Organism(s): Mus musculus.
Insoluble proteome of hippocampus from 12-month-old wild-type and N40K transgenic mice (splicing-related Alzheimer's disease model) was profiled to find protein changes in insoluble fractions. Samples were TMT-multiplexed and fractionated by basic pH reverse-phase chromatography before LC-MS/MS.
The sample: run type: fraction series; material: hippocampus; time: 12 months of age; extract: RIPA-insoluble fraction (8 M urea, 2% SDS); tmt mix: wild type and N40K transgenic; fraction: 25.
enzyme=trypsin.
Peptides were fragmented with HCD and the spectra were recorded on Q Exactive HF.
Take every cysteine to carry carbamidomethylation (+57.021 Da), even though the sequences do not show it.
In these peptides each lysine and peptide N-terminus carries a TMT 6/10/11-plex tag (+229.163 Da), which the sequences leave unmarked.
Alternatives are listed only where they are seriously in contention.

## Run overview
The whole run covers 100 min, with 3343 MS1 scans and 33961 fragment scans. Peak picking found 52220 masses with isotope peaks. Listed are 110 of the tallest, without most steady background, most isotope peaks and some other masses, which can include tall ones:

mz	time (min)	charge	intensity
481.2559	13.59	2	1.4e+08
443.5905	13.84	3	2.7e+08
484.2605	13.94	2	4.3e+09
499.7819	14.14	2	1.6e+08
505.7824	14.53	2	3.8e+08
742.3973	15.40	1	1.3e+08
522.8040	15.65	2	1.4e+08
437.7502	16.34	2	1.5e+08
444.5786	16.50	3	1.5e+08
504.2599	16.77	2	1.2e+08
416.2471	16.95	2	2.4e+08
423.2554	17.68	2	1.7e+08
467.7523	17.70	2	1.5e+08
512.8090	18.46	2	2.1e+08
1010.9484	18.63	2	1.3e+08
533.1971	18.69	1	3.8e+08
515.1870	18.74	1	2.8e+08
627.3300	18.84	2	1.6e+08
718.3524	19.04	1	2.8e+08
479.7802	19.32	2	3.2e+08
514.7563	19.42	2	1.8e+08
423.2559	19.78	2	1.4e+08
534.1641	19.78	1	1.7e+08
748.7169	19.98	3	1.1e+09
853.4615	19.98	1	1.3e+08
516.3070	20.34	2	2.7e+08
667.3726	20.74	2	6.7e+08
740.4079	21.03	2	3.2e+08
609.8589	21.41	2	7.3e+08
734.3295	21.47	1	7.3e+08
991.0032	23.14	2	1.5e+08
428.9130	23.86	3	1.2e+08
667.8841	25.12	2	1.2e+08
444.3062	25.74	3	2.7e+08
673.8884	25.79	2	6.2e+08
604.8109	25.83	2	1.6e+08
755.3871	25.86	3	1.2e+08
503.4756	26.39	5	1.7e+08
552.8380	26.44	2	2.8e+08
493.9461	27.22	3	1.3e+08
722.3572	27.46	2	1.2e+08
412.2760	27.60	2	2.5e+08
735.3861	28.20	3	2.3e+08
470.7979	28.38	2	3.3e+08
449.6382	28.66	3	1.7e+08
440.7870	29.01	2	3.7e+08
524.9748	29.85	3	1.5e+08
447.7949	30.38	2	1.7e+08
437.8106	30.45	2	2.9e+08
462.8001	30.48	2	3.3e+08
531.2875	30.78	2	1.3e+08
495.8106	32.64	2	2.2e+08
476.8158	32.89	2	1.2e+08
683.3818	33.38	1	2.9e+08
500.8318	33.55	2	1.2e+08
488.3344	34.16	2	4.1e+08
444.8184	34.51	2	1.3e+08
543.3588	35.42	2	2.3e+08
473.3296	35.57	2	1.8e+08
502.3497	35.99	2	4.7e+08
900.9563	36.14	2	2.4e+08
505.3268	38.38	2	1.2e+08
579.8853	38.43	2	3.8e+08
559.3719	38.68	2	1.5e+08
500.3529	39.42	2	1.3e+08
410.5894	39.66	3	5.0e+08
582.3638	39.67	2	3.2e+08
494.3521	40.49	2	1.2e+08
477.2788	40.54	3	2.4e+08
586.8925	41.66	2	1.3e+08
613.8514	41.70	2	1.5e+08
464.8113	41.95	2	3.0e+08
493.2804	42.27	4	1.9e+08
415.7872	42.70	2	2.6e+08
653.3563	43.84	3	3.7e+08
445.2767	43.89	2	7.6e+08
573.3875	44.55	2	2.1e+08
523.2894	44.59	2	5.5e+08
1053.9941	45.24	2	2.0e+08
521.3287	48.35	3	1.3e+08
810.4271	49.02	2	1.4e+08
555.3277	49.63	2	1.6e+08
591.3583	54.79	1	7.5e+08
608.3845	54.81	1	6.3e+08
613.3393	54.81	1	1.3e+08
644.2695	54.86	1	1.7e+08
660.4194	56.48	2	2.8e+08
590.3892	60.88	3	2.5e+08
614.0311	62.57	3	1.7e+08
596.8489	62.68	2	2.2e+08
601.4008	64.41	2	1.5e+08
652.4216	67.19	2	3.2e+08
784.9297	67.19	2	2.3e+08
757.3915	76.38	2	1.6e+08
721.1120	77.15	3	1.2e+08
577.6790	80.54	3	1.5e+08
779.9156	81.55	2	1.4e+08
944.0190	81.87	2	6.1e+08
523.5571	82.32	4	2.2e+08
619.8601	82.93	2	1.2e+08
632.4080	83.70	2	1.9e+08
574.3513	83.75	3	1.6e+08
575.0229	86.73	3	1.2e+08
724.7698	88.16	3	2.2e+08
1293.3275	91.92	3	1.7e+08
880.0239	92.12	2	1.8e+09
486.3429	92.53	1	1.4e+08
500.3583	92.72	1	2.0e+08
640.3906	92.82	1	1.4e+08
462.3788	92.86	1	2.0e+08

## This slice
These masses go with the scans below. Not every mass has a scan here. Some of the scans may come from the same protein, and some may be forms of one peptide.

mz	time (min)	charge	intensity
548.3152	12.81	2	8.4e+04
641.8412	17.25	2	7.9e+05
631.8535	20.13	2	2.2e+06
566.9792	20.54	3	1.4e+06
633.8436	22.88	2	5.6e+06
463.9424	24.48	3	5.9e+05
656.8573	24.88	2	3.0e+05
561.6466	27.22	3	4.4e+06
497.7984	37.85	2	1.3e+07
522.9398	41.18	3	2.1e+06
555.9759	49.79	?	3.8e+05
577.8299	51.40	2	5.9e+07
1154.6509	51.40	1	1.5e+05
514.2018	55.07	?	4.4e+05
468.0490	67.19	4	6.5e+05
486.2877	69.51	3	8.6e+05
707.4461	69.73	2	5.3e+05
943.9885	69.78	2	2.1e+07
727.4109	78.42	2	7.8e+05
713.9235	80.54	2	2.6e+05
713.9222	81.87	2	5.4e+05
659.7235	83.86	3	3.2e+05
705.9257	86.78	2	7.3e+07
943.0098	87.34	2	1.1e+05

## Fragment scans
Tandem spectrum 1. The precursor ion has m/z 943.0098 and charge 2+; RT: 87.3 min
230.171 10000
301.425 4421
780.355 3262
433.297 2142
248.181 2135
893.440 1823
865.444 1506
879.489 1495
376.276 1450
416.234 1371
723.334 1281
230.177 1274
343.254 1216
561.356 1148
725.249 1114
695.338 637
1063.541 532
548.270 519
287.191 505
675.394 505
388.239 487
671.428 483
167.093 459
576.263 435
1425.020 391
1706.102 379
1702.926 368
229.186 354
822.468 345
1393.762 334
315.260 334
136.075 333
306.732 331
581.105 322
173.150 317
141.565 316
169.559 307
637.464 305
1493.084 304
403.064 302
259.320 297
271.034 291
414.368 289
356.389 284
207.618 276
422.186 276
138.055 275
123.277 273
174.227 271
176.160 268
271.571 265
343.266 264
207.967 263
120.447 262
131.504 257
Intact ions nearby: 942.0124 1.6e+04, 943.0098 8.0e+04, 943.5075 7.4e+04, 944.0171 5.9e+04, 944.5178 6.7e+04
Proposed peptide: GECFGLLGFNGAGK
Reliability: secure, 99%
Interpreted peaks: 230.171: whole tag | 287.191: b1 | 376.276: y1 | 388.239: a2 | 416.234: b2 | 433.297: y2 | 548.270: a3 | 561.356: y4 | 576.263: b3 | 675.394: y5 | 695.338: a4 | 723.334: b4 | 780.355: b5 | 822.468: y6 | 865.444: a6 | 879.489: y7 | 893.440: b6 | 1063.541: b8

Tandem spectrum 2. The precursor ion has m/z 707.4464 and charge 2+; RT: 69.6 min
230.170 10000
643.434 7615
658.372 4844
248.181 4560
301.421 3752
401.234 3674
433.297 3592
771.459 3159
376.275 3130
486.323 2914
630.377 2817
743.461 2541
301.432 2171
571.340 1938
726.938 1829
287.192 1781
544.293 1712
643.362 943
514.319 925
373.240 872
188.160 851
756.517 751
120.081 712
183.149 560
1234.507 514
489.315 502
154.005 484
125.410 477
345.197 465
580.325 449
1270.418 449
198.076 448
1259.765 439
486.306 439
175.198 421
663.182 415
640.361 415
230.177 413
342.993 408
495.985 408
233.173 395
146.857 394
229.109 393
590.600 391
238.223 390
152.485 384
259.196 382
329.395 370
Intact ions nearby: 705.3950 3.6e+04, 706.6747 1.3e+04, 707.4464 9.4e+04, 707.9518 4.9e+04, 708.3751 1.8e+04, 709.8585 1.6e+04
Proposed peptide: GNLGSLPLGK
Reliability: secure, 99%
Interpreted peaks: 230.170: whole tag | 259.196: a1 | 287.192: b1 | 373.240: a2 | 376.275: y1 | 401.234: b2 | 433.297: y2 | 486.323: a3 | 514.319: b3 | 571.340: b4 | 630.377: a5 | 640.361: b5-H2O | 643.434: y4 | 658.372: b5 | 743.461: a6 | 756.517: y5 | 771.459: b6

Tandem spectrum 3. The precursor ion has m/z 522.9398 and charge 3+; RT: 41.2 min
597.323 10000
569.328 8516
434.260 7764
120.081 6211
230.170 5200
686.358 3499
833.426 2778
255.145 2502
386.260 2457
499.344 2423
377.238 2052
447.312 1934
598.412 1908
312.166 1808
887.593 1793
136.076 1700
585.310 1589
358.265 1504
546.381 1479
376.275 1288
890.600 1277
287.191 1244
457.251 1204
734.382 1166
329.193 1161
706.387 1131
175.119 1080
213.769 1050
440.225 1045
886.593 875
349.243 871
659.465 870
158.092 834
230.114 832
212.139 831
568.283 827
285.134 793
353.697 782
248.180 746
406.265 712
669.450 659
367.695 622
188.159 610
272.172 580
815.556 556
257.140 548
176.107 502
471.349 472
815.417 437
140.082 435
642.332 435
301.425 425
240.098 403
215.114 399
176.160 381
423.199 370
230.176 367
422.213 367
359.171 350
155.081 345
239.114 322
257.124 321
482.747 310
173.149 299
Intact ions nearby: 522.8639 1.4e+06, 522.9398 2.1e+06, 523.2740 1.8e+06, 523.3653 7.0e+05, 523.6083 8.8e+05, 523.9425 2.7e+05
Proposed peptide: FGYHFTQQGPR
Reliability: secure, 99%
Interpreted peaks: 120.081: immonium F | 136.076: immonium Y | 155.081: int GP | 158.092: y1-NH3 | 175.119: y1 | 230.114: int TQ | 230.170: whole tag | 255.145: y2-NH3 | 257.124: int QQ | 257.140: int HF-CO | 272.172: y2 | 285.134: int HF | 312.166: y3-NH3 | 329.193: y3 | 349.243: a1 | 367.695: b4^2+ | 377.238: b1 | 406.265: a2 | 434.260: b2 | 440.225: y4-NH3 | 457.251: y4 | 482.747: b6-H2O^2+ | 568.283: y5-NH3 | 569.328: a3 | 585.310: y5 | 597.323: b3 | 686.358: y6 | 706.387: a4 | 734.382: b4 | 815.417: y7-H2O | 833.426: y7

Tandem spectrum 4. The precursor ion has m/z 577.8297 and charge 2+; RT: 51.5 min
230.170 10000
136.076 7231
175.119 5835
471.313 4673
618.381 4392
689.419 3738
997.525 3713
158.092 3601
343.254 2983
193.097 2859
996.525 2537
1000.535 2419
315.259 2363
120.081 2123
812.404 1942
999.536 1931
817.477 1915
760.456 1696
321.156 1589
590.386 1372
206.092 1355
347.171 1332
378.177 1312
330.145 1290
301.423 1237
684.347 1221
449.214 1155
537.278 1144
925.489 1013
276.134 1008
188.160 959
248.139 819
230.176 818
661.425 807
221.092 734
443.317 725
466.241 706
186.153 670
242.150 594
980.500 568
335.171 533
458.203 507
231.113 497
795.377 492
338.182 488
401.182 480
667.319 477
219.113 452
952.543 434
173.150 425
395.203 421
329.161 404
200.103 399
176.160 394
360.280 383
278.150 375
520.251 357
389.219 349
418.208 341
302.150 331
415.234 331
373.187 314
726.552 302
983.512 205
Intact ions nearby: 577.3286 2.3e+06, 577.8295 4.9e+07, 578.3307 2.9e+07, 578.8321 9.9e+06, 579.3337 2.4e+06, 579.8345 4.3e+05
Proposed peptide: LQFAAGYR
Reliability: secure, 99%
Interpreted peaks: 120.081: immonium F | 136.076: immonium Y | 158.092: y1-NH3 | 175.119: y1 | 193.097: int GY-CO | 200.103: int AAG | 219.113: int FA | 221.092: int GY | 230.170: whole tag | 248.139: int QF-CO | 276.134: int QF | 315.259: a1 | 321.156: y2-NH3 | 338.182: y2 | 343.254: b1 | 347.171: int QFA | 378.177: y3-NH3 | 395.203: y3 | 418.208: int QFAA | 443.317: a2 | 449.214: y4-NH3 | 466.241: y4 | 471.313: b2 | 520.251: y5-NH3 | 537.278: y5 | 590.386: a3 | 618.381: b3 | 661.425: a4 | 667.319: y6-NH3 | 684.347: y6 | 689.419: b4 | 760.456: b5 | 795.377: y7-NH3 | 812.404: y7 | 817.477: b6

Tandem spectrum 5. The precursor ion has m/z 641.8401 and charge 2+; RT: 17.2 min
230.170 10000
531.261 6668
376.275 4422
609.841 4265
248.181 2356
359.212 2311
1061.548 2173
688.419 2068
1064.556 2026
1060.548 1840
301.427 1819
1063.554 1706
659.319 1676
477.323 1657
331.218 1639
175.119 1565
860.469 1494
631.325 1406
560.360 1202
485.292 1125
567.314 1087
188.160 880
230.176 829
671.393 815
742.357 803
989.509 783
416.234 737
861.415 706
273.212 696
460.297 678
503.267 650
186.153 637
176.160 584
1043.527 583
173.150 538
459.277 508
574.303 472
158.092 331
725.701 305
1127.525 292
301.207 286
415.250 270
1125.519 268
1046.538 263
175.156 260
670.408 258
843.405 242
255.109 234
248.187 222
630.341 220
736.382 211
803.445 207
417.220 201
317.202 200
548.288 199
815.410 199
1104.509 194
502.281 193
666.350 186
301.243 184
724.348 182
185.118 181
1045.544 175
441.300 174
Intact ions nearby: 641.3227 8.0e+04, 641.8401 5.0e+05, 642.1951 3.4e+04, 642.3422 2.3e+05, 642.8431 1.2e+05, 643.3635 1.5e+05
Proposed peptide: EGDQM(+15.99)TK
Reliability: secure, 98%
Interpreted peaks: 230.170: whole tag | 331.218: a1 | 359.212: b1 | 376.275: y1 | 416.234: b2 | 460.297: y2-NH3 | 477.323: y2 | 503.267: a3 | 531.261: b3 | 560.360: y3-CH4SO | 609.841: precursor-CH4SO^2+ | 631.325: a4 | 659.319: b4 | 688.419: y4-CH4SO | 742.357: b5-CH4SO | 803.445: y5-CH4SO | 843.405: b6-CH4SO | 860.469: y6-CH4SO

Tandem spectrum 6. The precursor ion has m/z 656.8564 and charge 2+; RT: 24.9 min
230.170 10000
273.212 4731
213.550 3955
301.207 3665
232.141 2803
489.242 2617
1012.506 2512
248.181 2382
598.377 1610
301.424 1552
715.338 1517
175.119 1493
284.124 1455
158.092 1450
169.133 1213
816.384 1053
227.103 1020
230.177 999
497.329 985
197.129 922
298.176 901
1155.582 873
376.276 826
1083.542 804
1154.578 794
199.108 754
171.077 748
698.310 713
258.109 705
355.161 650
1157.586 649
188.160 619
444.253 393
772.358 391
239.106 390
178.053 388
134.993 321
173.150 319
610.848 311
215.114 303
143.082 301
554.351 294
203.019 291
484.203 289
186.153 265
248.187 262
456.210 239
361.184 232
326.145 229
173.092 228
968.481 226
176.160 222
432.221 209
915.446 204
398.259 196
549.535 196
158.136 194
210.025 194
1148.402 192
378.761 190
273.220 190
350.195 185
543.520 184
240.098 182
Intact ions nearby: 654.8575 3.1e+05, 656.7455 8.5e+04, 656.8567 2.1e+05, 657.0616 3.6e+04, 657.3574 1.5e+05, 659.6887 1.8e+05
Proposed peptide: APVTPEGAEGR
Reliability: secure, 99%
Interpreted peaks: 158.092: y1-NH3 | 169.133: int PV-CO | 175.119: y1 | 197.129: int PV | 199.108: int TP | 215.114: y2-NH3 | 227.103: int PE | 230.170: whole tag | 232.141: y2 | 240.098: int EGA-H2O | 258.109: int EGA | 273.212: a1 | 284.124: int PEG | 298.176: int PVT | 301.207: b1 | 355.161: int PEGA | 361.184: y3 | 398.259: b2 | 432.221: y4 | 484.203: int PEGAE | 489.242: y5 | 497.329: b3 | 598.377: b4 | 698.310: y7-NH3 | 715.338: y7 | 816.384: y8 | 915.446: y9 | 1012.506: y10

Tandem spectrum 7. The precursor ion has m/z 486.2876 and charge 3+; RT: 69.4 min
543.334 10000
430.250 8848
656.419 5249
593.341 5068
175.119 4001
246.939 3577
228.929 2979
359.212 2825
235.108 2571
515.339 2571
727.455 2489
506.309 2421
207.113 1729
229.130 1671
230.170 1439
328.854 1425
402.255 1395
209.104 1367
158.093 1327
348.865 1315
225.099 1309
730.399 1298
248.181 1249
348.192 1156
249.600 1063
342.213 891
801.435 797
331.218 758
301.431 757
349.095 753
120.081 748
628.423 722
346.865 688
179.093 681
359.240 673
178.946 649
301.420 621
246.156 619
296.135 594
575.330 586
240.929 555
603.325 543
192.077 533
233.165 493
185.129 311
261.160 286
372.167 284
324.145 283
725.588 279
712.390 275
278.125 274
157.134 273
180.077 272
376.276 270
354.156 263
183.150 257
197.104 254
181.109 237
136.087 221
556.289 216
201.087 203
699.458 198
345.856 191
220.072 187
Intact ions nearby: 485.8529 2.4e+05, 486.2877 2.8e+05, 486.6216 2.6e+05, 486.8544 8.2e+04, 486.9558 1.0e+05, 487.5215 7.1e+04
Proposed peptide: EALLAHSFLAR
Reliability: secure, 99%
Interpreted peaks: 120.081: immonium F | 157.134: int AL-CO | 158.093: y1-NH3 | 175.119: y1 | 181.109: int AH-CO | 185.129: int AL | 197.104: int HS-CO | 207.113: int SF-CO | 209.104: int AH | 225.099: int HS | 229.130: y2-NH3 | 230.170: whole tag | 233.165: int FL-CO | 235.108: int SF | 246.156: y2 | 261.160: int FL | 278.125: int AHS-H2O | 296.135: int AHS | 331.218: a1 | 342.213: y3-NH3 | 348.192: int SFL | 354.156: int HSF-H2O | 359.212: b1 | 359.240: y3 | 372.167: int HSF | 402.255: a2 | 430.250: b2 | 506.309: y4 | 515.339: a3 | 543.334: b3 | 575.330: y5-H2O | 593.341: y5 | 628.423: a4 | 656.419: b4 | 699.458: a5 | 712.390: y6-H2O | 727.455: b5 | 730.399: y6 | 801.435: y7

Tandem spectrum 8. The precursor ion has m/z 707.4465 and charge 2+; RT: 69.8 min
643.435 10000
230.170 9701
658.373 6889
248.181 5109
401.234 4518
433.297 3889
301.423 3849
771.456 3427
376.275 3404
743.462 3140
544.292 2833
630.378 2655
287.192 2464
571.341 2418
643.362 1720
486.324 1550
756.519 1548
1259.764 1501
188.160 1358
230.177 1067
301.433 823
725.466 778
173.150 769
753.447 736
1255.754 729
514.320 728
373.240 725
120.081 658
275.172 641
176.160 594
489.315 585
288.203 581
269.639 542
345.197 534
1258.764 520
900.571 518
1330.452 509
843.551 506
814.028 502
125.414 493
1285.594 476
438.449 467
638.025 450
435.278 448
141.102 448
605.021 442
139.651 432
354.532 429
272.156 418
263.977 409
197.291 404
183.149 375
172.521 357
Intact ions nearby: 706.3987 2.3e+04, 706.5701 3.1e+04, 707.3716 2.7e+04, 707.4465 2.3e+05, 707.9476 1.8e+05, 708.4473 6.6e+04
The same precursor as scan 2 and at about the same time. Recurring here: scan 2's b3, b4, b5, b6, y1, y2, y4 and y5.
Proposed peptide: GNLGSLPLGK
Reliability: secure, 99%
Interpreted peaks: 230.170: whole tag | 287.192: b1 | 373.240: a2 | 376.275: y1 | 401.234: b2 | 433.297: y2 | 486.324: a3 | 514.320: b3 | 571.341: b4 | 630.378: a5 | 643.435: y4 | 658.373: b5 | 743.462: a6 | 753.447: b6-H2O | 756.519: y5 | 771.456: b6 | 843.551: y6 | 900.571: y7

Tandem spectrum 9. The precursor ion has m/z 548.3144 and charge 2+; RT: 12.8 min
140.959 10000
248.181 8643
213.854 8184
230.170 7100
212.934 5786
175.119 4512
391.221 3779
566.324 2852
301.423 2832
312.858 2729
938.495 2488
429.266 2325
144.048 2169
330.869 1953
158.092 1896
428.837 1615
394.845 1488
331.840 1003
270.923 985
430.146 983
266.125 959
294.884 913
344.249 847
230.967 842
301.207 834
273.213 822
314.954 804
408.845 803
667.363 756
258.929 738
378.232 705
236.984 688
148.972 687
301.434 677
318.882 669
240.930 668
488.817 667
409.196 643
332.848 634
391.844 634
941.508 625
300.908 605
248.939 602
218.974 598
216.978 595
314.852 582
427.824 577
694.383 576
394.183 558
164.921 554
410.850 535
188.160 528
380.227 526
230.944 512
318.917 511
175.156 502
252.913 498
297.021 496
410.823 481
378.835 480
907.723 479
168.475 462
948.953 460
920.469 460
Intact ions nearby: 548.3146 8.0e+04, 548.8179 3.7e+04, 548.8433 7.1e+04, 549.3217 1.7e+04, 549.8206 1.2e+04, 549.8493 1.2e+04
Proposed peptide: AQHQLNR
Reliability: uncertain, 60%
Interpreted peaks: 158.092: y1-NH3 | 175.119: y1 | 230.170: whole tag | 273.213: a1 | 301.207: b1 | 429.266: b2 | 566.324: b3 | 667.363: y5 | 694.383: b4

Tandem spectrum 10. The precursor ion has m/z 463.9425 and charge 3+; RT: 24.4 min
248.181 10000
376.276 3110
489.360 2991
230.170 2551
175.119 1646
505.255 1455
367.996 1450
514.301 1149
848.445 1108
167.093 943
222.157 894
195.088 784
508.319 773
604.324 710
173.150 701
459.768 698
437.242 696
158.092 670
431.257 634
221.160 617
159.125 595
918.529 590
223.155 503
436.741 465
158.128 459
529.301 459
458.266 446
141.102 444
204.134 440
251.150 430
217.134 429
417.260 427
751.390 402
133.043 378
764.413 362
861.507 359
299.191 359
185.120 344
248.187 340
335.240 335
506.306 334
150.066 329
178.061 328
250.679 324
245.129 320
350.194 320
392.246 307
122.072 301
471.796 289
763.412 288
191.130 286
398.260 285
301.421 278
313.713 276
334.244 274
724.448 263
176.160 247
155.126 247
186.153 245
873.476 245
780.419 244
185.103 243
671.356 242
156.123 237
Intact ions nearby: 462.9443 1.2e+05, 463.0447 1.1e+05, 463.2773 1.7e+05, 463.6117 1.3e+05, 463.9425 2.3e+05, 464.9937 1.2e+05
Proposed peptide: RRPFVGCLR
Reliability: probable, 90%
Interpreted peaks: 133.043: immonium C(cam) | 158.092: y1-NH3 | 175.119: y1 | 230.170: whole tag | 458.266: precursor-NH3^3+ | 471.796: b6^2+ | 505.255: y4 | 604.324: y5 | 751.390: y6 | 848.445: y7

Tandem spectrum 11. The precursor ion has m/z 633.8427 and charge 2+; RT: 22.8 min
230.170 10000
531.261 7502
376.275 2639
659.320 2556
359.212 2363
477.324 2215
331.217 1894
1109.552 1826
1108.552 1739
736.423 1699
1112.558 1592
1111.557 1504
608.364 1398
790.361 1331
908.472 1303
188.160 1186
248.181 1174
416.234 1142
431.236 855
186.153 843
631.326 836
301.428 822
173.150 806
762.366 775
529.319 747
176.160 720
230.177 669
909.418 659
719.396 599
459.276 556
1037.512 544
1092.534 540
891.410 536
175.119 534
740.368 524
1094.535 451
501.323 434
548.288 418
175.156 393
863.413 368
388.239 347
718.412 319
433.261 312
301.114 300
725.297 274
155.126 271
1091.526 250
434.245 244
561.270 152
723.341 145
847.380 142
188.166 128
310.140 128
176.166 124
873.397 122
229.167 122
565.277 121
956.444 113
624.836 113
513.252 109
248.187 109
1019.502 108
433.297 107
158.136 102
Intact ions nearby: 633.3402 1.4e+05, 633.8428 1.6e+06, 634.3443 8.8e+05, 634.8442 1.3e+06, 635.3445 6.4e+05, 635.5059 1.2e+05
Compared with scan 5, the neutral mass is about 15.99 Da lighter. The peaks in common include scan 5's b1, b2, b3, b4, y1 and y2.
Proposed peptide: EGDQMTK
Reliability: secure, 99%
Interpreted peaks: 230.170: whole tag | 301.114: int GDQ | 331.217: a1 | 359.212: b1 | 376.275: y1 | 388.239: a2 | 416.234: b2 | 477.324: y2 | 513.252: b3-H2O | 531.261: b3 | 608.364: y3 | 624.836: precursor-H2O^2+ | 631.326: a4 | 659.320: b4 | 718.412: y4-H2O | 719.396: y4-NH3 | 736.423: y4 | 762.366: a5 | 790.361: b5 | 863.413: a6 | 873.397: b6-H2O | 891.410: b6 | 908.472: y6

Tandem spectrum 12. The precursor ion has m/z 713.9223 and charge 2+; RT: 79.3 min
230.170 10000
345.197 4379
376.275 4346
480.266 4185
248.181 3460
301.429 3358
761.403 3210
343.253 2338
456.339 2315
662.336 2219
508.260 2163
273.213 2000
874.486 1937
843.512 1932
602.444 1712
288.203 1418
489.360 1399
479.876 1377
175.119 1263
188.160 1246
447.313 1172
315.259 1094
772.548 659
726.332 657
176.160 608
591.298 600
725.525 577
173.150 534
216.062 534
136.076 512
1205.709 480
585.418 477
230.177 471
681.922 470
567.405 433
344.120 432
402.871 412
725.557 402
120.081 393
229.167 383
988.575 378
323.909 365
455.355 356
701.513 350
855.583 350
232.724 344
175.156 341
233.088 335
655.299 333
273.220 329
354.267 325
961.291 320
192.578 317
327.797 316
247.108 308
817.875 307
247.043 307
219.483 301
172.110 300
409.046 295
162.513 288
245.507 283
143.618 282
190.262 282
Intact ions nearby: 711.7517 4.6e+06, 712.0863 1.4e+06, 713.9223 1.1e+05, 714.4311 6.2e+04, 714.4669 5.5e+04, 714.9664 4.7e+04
Proposed peptide: DYM(+15.99)AVLIK
Reliability: secure, 99%
Interpreted peaks: 136.076: immonium Y | 230.170: whole tag | 345.197: b1 | 376.275: y1 | 480.266: a2 | 489.360: y2 | 508.260: b2 | 585.418: y3-NH3 | 591.298: b3-CH4SO | 602.444: y3 | 655.299: b3 | 662.336: b4-CH4SO | 681.922: precursor-CH4SO^2+ | 701.513: y4 | 726.332: b4 | 761.403: b5-CH4SO | 772.548: y5 | 855.583: y6-CH4SO | 874.486: b6-CH4SO

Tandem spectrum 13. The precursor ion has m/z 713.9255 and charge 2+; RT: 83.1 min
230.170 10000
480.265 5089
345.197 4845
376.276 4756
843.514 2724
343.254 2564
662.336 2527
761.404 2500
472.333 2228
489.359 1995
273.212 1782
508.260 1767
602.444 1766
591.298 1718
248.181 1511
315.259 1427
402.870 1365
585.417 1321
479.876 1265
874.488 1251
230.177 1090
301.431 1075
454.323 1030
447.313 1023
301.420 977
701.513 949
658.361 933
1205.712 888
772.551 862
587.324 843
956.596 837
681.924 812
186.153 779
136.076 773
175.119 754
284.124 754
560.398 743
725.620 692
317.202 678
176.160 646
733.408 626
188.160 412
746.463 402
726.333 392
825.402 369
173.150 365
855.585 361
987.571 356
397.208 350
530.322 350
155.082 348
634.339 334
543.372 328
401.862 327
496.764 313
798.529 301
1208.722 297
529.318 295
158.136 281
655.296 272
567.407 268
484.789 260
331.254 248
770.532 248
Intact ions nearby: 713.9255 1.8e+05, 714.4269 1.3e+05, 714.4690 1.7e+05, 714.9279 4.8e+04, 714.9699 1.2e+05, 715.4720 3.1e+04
The same precursor as scan 12, but 4 min later. Recurring here: scan 12's b2, b3, b4, y1, y2, y3, y4 and y5.
Proposed peptide: DYM(+15.99)AVLIK
Reliability: secure, 99%
Interpreted peaks: 136.076: immonium Y | 230.170: whole tag | 317.202: a1 | 345.197: b1 | 376.276: y1 | 472.333: y2-NH3 | 480.265: a2 | 489.359: y2 | 508.260: b2 | 585.417: y3-NH3 | 591.298: b3-CH4SO | 602.444: y3 | 655.296: b3 | 662.336: b4-CH4SO | 681.924: precursor-CH4SO^2+ | 701.513: y4 | 726.333: b4 | 761.404: b5-CH4SO | 772.551: y5 | 825.402: b5 | 855.585: y6-CH4SO | 874.488: b6-CH4SO | 987.571: b7-CH4SO

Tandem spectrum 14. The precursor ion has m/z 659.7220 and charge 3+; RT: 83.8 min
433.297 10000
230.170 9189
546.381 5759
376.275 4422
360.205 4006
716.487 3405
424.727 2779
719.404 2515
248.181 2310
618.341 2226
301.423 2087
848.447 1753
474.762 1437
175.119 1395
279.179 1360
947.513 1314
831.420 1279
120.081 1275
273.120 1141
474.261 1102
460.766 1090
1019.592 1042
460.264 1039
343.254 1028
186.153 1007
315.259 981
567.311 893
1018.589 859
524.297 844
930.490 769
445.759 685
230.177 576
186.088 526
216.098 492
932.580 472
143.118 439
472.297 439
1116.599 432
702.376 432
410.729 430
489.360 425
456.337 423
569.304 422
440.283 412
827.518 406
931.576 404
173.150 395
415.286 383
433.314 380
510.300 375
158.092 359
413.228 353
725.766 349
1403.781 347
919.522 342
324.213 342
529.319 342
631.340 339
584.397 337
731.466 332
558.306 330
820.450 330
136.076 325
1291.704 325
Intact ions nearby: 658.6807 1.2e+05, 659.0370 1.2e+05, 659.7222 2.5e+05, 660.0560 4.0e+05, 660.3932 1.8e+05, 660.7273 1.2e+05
Proposed peptide: ARFDEVVSQGLLGK
Reliability: secure, 99%
Interpreted peaks: 120.081: immonium F | 158.092: int QG-CO | 186.088: int QG | 216.098: int SQ | 230.170: whole tag | 273.120: int SQG | 360.205: b4^2+ | 376.275: y1 | 415.286: y2-H2O | 424.727: b5^2+ | 433.297: y2 | 440.283: b2-NH3 | 474.261: b6^2+ | 546.381: y3 | 558.306: b8-H2O^2+ | 567.311: b8^2+ | 631.340: b9^2+ | 702.376: b4-NH3 | 716.487: y5 | 719.404: b4 | 820.450: a5 | 827.518: y6-NH3 | 831.420: b5-NH3 | 848.447: b5 | 919.522: a6 | 930.490: b6-NH3 | 931.576: y7 | 932.580: y7 13C | 947.513: b6

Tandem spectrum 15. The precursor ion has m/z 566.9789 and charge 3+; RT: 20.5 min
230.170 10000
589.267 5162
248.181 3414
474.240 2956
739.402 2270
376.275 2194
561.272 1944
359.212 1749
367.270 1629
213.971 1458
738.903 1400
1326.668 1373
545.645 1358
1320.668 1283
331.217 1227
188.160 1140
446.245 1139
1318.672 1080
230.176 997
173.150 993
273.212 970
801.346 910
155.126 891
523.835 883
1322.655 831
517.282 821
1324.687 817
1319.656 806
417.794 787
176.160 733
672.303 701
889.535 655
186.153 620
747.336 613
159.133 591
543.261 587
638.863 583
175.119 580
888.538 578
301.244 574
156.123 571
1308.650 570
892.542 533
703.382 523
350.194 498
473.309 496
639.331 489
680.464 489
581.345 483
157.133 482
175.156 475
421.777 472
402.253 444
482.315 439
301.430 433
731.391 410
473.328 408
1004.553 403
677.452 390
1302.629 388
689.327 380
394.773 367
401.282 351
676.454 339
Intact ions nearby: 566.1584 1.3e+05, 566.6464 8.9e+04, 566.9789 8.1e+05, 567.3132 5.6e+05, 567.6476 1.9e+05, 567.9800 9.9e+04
Proposed peptide: EDDM(+15.99)ETKK
Reliability: secure, 99%
Interpreted peaks: 230.170: whole tag | 331.217: a1 | 359.212: b1 | 367.270: y2^2+ | 376.275: y1 | 417.794: y3^2+ | 446.245: a2 | 473.309: y4-H2O^2+ | 474.240: b2 | 482.315: y4^2+ | 545.645: precursor-CH4SO^3+ | 561.272: a3 | 589.267: b3 | 672.303: b4-CH4SO | 801.346: b5-CH4SO

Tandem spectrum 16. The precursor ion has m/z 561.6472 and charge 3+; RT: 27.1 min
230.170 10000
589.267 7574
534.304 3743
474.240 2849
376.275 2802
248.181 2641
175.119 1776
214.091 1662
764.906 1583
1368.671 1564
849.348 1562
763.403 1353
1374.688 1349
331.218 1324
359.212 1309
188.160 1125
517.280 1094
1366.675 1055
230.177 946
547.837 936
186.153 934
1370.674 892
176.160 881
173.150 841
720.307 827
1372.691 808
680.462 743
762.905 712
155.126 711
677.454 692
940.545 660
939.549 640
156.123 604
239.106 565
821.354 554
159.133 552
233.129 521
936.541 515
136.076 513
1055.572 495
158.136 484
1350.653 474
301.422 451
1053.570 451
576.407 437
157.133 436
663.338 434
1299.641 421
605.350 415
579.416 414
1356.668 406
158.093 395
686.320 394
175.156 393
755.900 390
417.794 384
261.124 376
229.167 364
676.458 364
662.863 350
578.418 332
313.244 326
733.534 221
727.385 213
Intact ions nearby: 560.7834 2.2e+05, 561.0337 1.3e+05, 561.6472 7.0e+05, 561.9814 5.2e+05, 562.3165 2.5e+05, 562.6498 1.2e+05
Relative to scan 15, the neutral mass is about 16.00 Da lighter. Recurring here: that scan's b1, b2, b3, y1 and y3^2+.
Proposed peptide: EDDMETKK
Reliability: secure, 99%
Interpreted peaks: 230.170: whole tag | 331.218: a1 | 359.212: b1 | 376.275: y1 | 417.794: y3^2+ | 474.240: b2 | 547.837: y5^2+ | 589.267: b3 | 605.350: y6^2+ | 662.863: y7^2+ | 720.307: b4 | 733.534: y2 | 821.354: a5 | 849.348: b5

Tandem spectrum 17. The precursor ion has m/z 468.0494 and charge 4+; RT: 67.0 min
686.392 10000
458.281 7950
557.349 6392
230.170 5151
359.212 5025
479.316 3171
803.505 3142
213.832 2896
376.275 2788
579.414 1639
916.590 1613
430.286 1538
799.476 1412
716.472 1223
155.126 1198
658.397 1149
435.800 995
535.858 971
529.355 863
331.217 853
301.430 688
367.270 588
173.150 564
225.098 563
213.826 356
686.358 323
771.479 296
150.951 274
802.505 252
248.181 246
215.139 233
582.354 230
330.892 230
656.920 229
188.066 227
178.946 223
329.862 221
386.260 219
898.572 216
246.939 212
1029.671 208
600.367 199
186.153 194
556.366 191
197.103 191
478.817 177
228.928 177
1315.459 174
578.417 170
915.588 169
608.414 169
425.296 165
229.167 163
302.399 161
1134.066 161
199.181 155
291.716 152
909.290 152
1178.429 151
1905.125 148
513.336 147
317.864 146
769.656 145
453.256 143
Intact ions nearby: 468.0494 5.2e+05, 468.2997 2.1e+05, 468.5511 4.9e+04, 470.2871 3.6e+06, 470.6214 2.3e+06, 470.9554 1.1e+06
Proposed peptide: EVVEILSHKK
Reliability: secure, 99%
Interpreted peaks: 197.103: int SH-CO | 225.098: int SH | 230.170: whole tag | 331.217: a1 | 359.212: b1 | 367.270: y2^2+ | 376.275: y1 | 430.286: a2 | 435.800: y3^2+ | 458.281: b2 | 479.316: y4^2+ | 529.355: a3 | 535.858: y5^2+ | 557.349: b3 | 582.354: int SHK | 656.920: y7^2+ | 658.397: a4 | 686.392: b4 | 771.479: a5 | 799.476: b5

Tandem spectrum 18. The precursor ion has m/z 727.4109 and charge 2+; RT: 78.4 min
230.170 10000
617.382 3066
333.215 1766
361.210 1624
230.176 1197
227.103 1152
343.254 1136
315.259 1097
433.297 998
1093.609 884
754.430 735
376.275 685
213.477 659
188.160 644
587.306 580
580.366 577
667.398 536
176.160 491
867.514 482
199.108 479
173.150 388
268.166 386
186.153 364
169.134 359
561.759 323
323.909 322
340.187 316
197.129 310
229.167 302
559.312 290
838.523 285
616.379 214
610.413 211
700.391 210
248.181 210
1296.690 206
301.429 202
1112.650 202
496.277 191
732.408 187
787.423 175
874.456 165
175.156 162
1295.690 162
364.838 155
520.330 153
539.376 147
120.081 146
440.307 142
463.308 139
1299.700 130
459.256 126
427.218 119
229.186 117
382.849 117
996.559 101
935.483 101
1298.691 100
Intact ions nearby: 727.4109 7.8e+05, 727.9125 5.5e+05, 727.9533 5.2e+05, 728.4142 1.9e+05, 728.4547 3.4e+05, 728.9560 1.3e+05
Proposed peptide: MPELSSFGK
Reliability: secure, 99%
Interpreted peaks: 120.081: immonium F | 230.170: whole tag | 333.215: a1 | 340.187: int PEL | 361.210: b1 | 376.275: y1 | 427.218: int PELS | 433.297: y2 | 559.312: a3 | 580.366: y3 | 587.306: b3 | 667.398: y4 | 700.391: b4 | 754.430: y5 | 787.423: b5 | 867.514: y6 | 874.456: b6 | 996.559: y7 | 1093.609: y8

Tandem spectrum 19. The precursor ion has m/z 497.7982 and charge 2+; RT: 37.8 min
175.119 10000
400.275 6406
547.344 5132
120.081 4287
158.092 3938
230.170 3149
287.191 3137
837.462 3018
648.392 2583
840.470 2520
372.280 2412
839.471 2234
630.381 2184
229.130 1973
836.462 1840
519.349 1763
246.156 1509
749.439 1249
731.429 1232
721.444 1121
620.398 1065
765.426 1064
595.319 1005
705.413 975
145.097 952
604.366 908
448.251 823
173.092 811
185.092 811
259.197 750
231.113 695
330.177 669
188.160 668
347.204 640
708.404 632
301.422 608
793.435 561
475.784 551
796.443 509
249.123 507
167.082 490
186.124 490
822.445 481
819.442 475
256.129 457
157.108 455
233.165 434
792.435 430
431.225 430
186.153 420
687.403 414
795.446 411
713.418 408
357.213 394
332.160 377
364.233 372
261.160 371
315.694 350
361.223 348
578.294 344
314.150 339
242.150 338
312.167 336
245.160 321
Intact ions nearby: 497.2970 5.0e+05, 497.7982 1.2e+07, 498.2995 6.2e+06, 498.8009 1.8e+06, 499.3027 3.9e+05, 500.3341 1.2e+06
Proposed peptide: GLFTTAR
Reliability: secure, 99%
Interpreted peaks: 120.081: immonium F | 145.097: int TA-CO | 157.108: y1-H2O | 158.092: y1-NH3 | 173.092: int TA | 175.119: y1 | 229.130: y2-NH3 | 230.170: whole tag | 231.113: int FT-H2O | 233.165: int LF-CO | 246.156: y2 | 249.123: int FT | 259.197: a1 | 261.160: int LF | 287.191: b1 | 330.177: y3-NH3 | 347.204: y3 | 372.280: a2 | 400.275: b2 | 431.225: y4-NH3 | 448.251: y4 | 519.349: a3 | 547.344: b3 | 578.294: y5-NH3 | 595.319: y5 | 620.398: a4 | 630.381: b4-H2O | 648.392: b4 | 708.404: y6 | 721.444: a5 | 731.429: b5-H2O | 749.439: b5

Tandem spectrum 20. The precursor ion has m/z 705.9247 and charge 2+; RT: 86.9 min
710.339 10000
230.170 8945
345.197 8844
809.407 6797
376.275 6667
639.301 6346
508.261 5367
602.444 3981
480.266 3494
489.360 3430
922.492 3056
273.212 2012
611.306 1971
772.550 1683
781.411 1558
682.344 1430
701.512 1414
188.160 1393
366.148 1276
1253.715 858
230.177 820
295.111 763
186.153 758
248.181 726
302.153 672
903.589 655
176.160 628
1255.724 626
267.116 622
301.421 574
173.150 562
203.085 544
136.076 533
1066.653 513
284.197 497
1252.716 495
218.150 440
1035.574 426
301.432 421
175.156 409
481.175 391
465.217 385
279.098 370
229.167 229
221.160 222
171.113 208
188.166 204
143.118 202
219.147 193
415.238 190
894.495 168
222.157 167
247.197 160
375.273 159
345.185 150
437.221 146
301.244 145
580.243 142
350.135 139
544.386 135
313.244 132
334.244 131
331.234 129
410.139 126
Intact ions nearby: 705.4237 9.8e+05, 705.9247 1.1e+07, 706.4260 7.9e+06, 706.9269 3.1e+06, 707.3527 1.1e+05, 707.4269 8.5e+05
Against scan 12, this peptide measures about 16.00 Da lighter. Shared peaks include that scan's b1, b2, y1, y2, y3, y4 and y5. Shifted by that mass: scan 12's b3 to 639.301, b4 to 710.339.
Proposed peptide: DYMAVLIK
Reliability: secure, 99%
Interpreted peaks: 136.076: immonium Y | 143.118: int AV-CO | 171.113: int AV | 203.085: int MA | 230.170: whole tag | 267.116: int YM-CO | 284.197: int AVL | 295.111: int YM | 302.153: int MAV | 345.197: b1 | 366.148: int YMA | 376.275: y1 | 415.238: int MAVL | 465.217: int YMAV | 480.266: a2 | 489.360: y2 | 508.261: b2 | 602.444: y3 | 611.306: a3 | 639.301: b3 | 682.344: a4 | 701.512: y4 | 710.339: b4 | 772.550: y5 | 781.411: a5 | 809.407: b5 | 894.495: a6 | 903.589: y6 | 922.492: b6 | 1035.574: b7 | 1066.653: y7

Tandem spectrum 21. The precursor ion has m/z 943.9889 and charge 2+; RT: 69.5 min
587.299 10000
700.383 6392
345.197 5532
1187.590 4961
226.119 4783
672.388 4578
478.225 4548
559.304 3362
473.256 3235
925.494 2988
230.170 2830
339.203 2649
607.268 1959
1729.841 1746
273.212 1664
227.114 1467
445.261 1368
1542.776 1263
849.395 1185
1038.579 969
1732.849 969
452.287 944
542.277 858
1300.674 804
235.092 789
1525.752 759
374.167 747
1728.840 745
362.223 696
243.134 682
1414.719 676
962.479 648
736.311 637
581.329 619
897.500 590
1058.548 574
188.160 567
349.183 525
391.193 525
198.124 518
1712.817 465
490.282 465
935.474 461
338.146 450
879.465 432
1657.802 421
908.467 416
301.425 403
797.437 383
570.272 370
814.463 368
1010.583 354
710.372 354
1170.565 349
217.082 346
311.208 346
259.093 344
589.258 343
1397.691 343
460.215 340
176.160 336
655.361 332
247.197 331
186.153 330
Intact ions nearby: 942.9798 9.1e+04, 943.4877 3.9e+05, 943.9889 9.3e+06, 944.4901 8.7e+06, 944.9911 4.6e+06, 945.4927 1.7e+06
Proposed peptide: DQNLPQILEESRSE
Reliability: secure, 99%
Interpreted peaks: 198.124: int PQ-CO | 217.082: y2-H2O | 226.119: int PQ | 230.170: whole tag | 235.092: y2 | 243.134: int LE | 259.093: int EE | 339.203: int LPQ | 345.197: b1 | 374.167: y3-NH3 | 391.193: y3 | 445.261: a2 | 452.287: int LPQI | 460.215: y4-H2O | 473.256: b2 | 478.225: y4 | 559.304: a3 | 570.272: b3-NH3 | 581.329: int PQILE | 587.299: b3 | 589.258: y5-H2O | 607.268: y5 | 672.388: a4 | 700.383: b4 | 710.372: int PQILEE | 736.311: y6 | 797.437: b5 | 849.395: y7 | 897.500: a6 | 908.467: b6-NH3 | 925.494: b6 | 935.474: precursor-NH3^2+ | 962.479: y8 | 1010.583: a7 | 1038.579: b7 | 1170.565: y10-NH3 | 1187.590: y10 | 1300.674: y11 | 1397.691: y12-NH3 | 1414.719: y12 | 1525.752: y13-NH3 | 1542.776: y13

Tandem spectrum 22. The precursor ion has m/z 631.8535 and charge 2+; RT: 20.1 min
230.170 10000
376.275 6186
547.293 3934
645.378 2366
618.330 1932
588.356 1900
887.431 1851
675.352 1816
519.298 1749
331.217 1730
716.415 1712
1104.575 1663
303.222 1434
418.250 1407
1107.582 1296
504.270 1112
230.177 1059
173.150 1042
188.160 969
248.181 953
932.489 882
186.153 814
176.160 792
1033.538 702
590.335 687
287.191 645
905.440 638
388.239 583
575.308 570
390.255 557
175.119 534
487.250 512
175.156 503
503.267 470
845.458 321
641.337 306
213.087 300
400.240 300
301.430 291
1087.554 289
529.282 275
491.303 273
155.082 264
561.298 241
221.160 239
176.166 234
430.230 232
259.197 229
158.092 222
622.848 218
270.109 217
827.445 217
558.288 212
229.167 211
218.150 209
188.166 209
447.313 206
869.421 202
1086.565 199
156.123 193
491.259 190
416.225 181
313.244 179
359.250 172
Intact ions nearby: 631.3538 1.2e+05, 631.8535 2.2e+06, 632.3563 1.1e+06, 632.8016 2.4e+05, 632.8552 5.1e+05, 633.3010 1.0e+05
Proposed peptide: TSEAGPDK
Reliability: secure, 99%
Interpreted peaks: 155.082: int GP | 213.087: int PD | 230.170: whole tag | 270.109: int GPD | 303.222: a1 | 331.217: b1 | 359.250: y1-NH3 | 376.275: y1 | 390.255: a2 | 400.240: b2-H2O | 418.250: b2 | 491.303: y2 | 519.298: a3 | 529.282: b3-H2O | 547.293: b3 | 588.356: y3 | 590.335: a4 | 618.330: b4 | 622.848: precursor-H2O^2+ | 645.378: y4 | 675.352: b5 | 716.415: y5 | 827.445: y6-H2O | 845.458: y6 | 869.421: b7-H2O | 887.431: b7 | 932.489: y7

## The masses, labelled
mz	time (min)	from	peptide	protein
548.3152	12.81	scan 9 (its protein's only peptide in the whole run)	AQHQLNR (uncertain)	Tomt, if the peptide is right (rests on one peptide)
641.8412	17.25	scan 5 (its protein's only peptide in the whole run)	EGDQM(+15.99)TK	Acot11 (rests on one peptide)
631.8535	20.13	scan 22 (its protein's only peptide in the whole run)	TSEAGPDK	Chlsn (rests on one peptide)
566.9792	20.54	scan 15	EDDM(+15.99)ETKK	Ppme1
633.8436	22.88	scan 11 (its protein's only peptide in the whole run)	EGDQMTK	Acot11 (rests on one peptide)
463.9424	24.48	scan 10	RRPFVGCLR	Cntnap1
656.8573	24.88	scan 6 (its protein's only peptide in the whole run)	APVTPEGAEGR	Flcn (rests on one peptide)
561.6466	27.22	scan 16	EDDMETKK	Ppme1
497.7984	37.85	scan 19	GLFTTAR	Cntnap1
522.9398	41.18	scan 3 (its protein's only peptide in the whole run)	FGYHFTQQGPR	Tmod1 (or a close relative) (rests on one peptide)
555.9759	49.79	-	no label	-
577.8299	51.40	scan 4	LQFAAGYR	Cntnap1
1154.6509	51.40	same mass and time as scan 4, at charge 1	LQFAAGYR	Cntnap1
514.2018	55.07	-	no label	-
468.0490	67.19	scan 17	EVVEILSHKK	Grid2ip
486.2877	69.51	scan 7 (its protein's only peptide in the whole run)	EALLAHSFLAR	Tmem143 (rests on one peptide)
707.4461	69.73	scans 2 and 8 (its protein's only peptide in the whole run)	GNLGSLPLGK	Trio (rests on one peptide)
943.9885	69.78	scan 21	DQNLPQILEESRSE	Cntnap1
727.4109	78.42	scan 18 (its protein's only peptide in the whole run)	MPELSSFGK	Arhgap12 (rests on one peptide)
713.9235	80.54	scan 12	DYM(+15.99)AVLIK	Cntnap1
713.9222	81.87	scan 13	DYM(+15.99)AVLIK	Cntnap1
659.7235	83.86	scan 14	ARFDEVVSQGLLGK	Grid2ip
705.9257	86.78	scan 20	DYMAVLIK	Cntnap1
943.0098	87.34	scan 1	GECFGLLGFNGAGK	Abca3

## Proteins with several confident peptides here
- Scans 4, 10, 12, 13, 19, 20 and 21: 5 peptides of Contactin-associated protein 1 (Cntnap1, O54991). These scans cover residues 46-52, 432-439, 925-933, 1107-1114 and 1372-1385 of its 1385 residues.
- Scans 14 and 17: 2 peptides of Delphilin (Grid2ip, Q0QWG9). These scans cover residues 193-206 and 882-891 of its 1203 residues.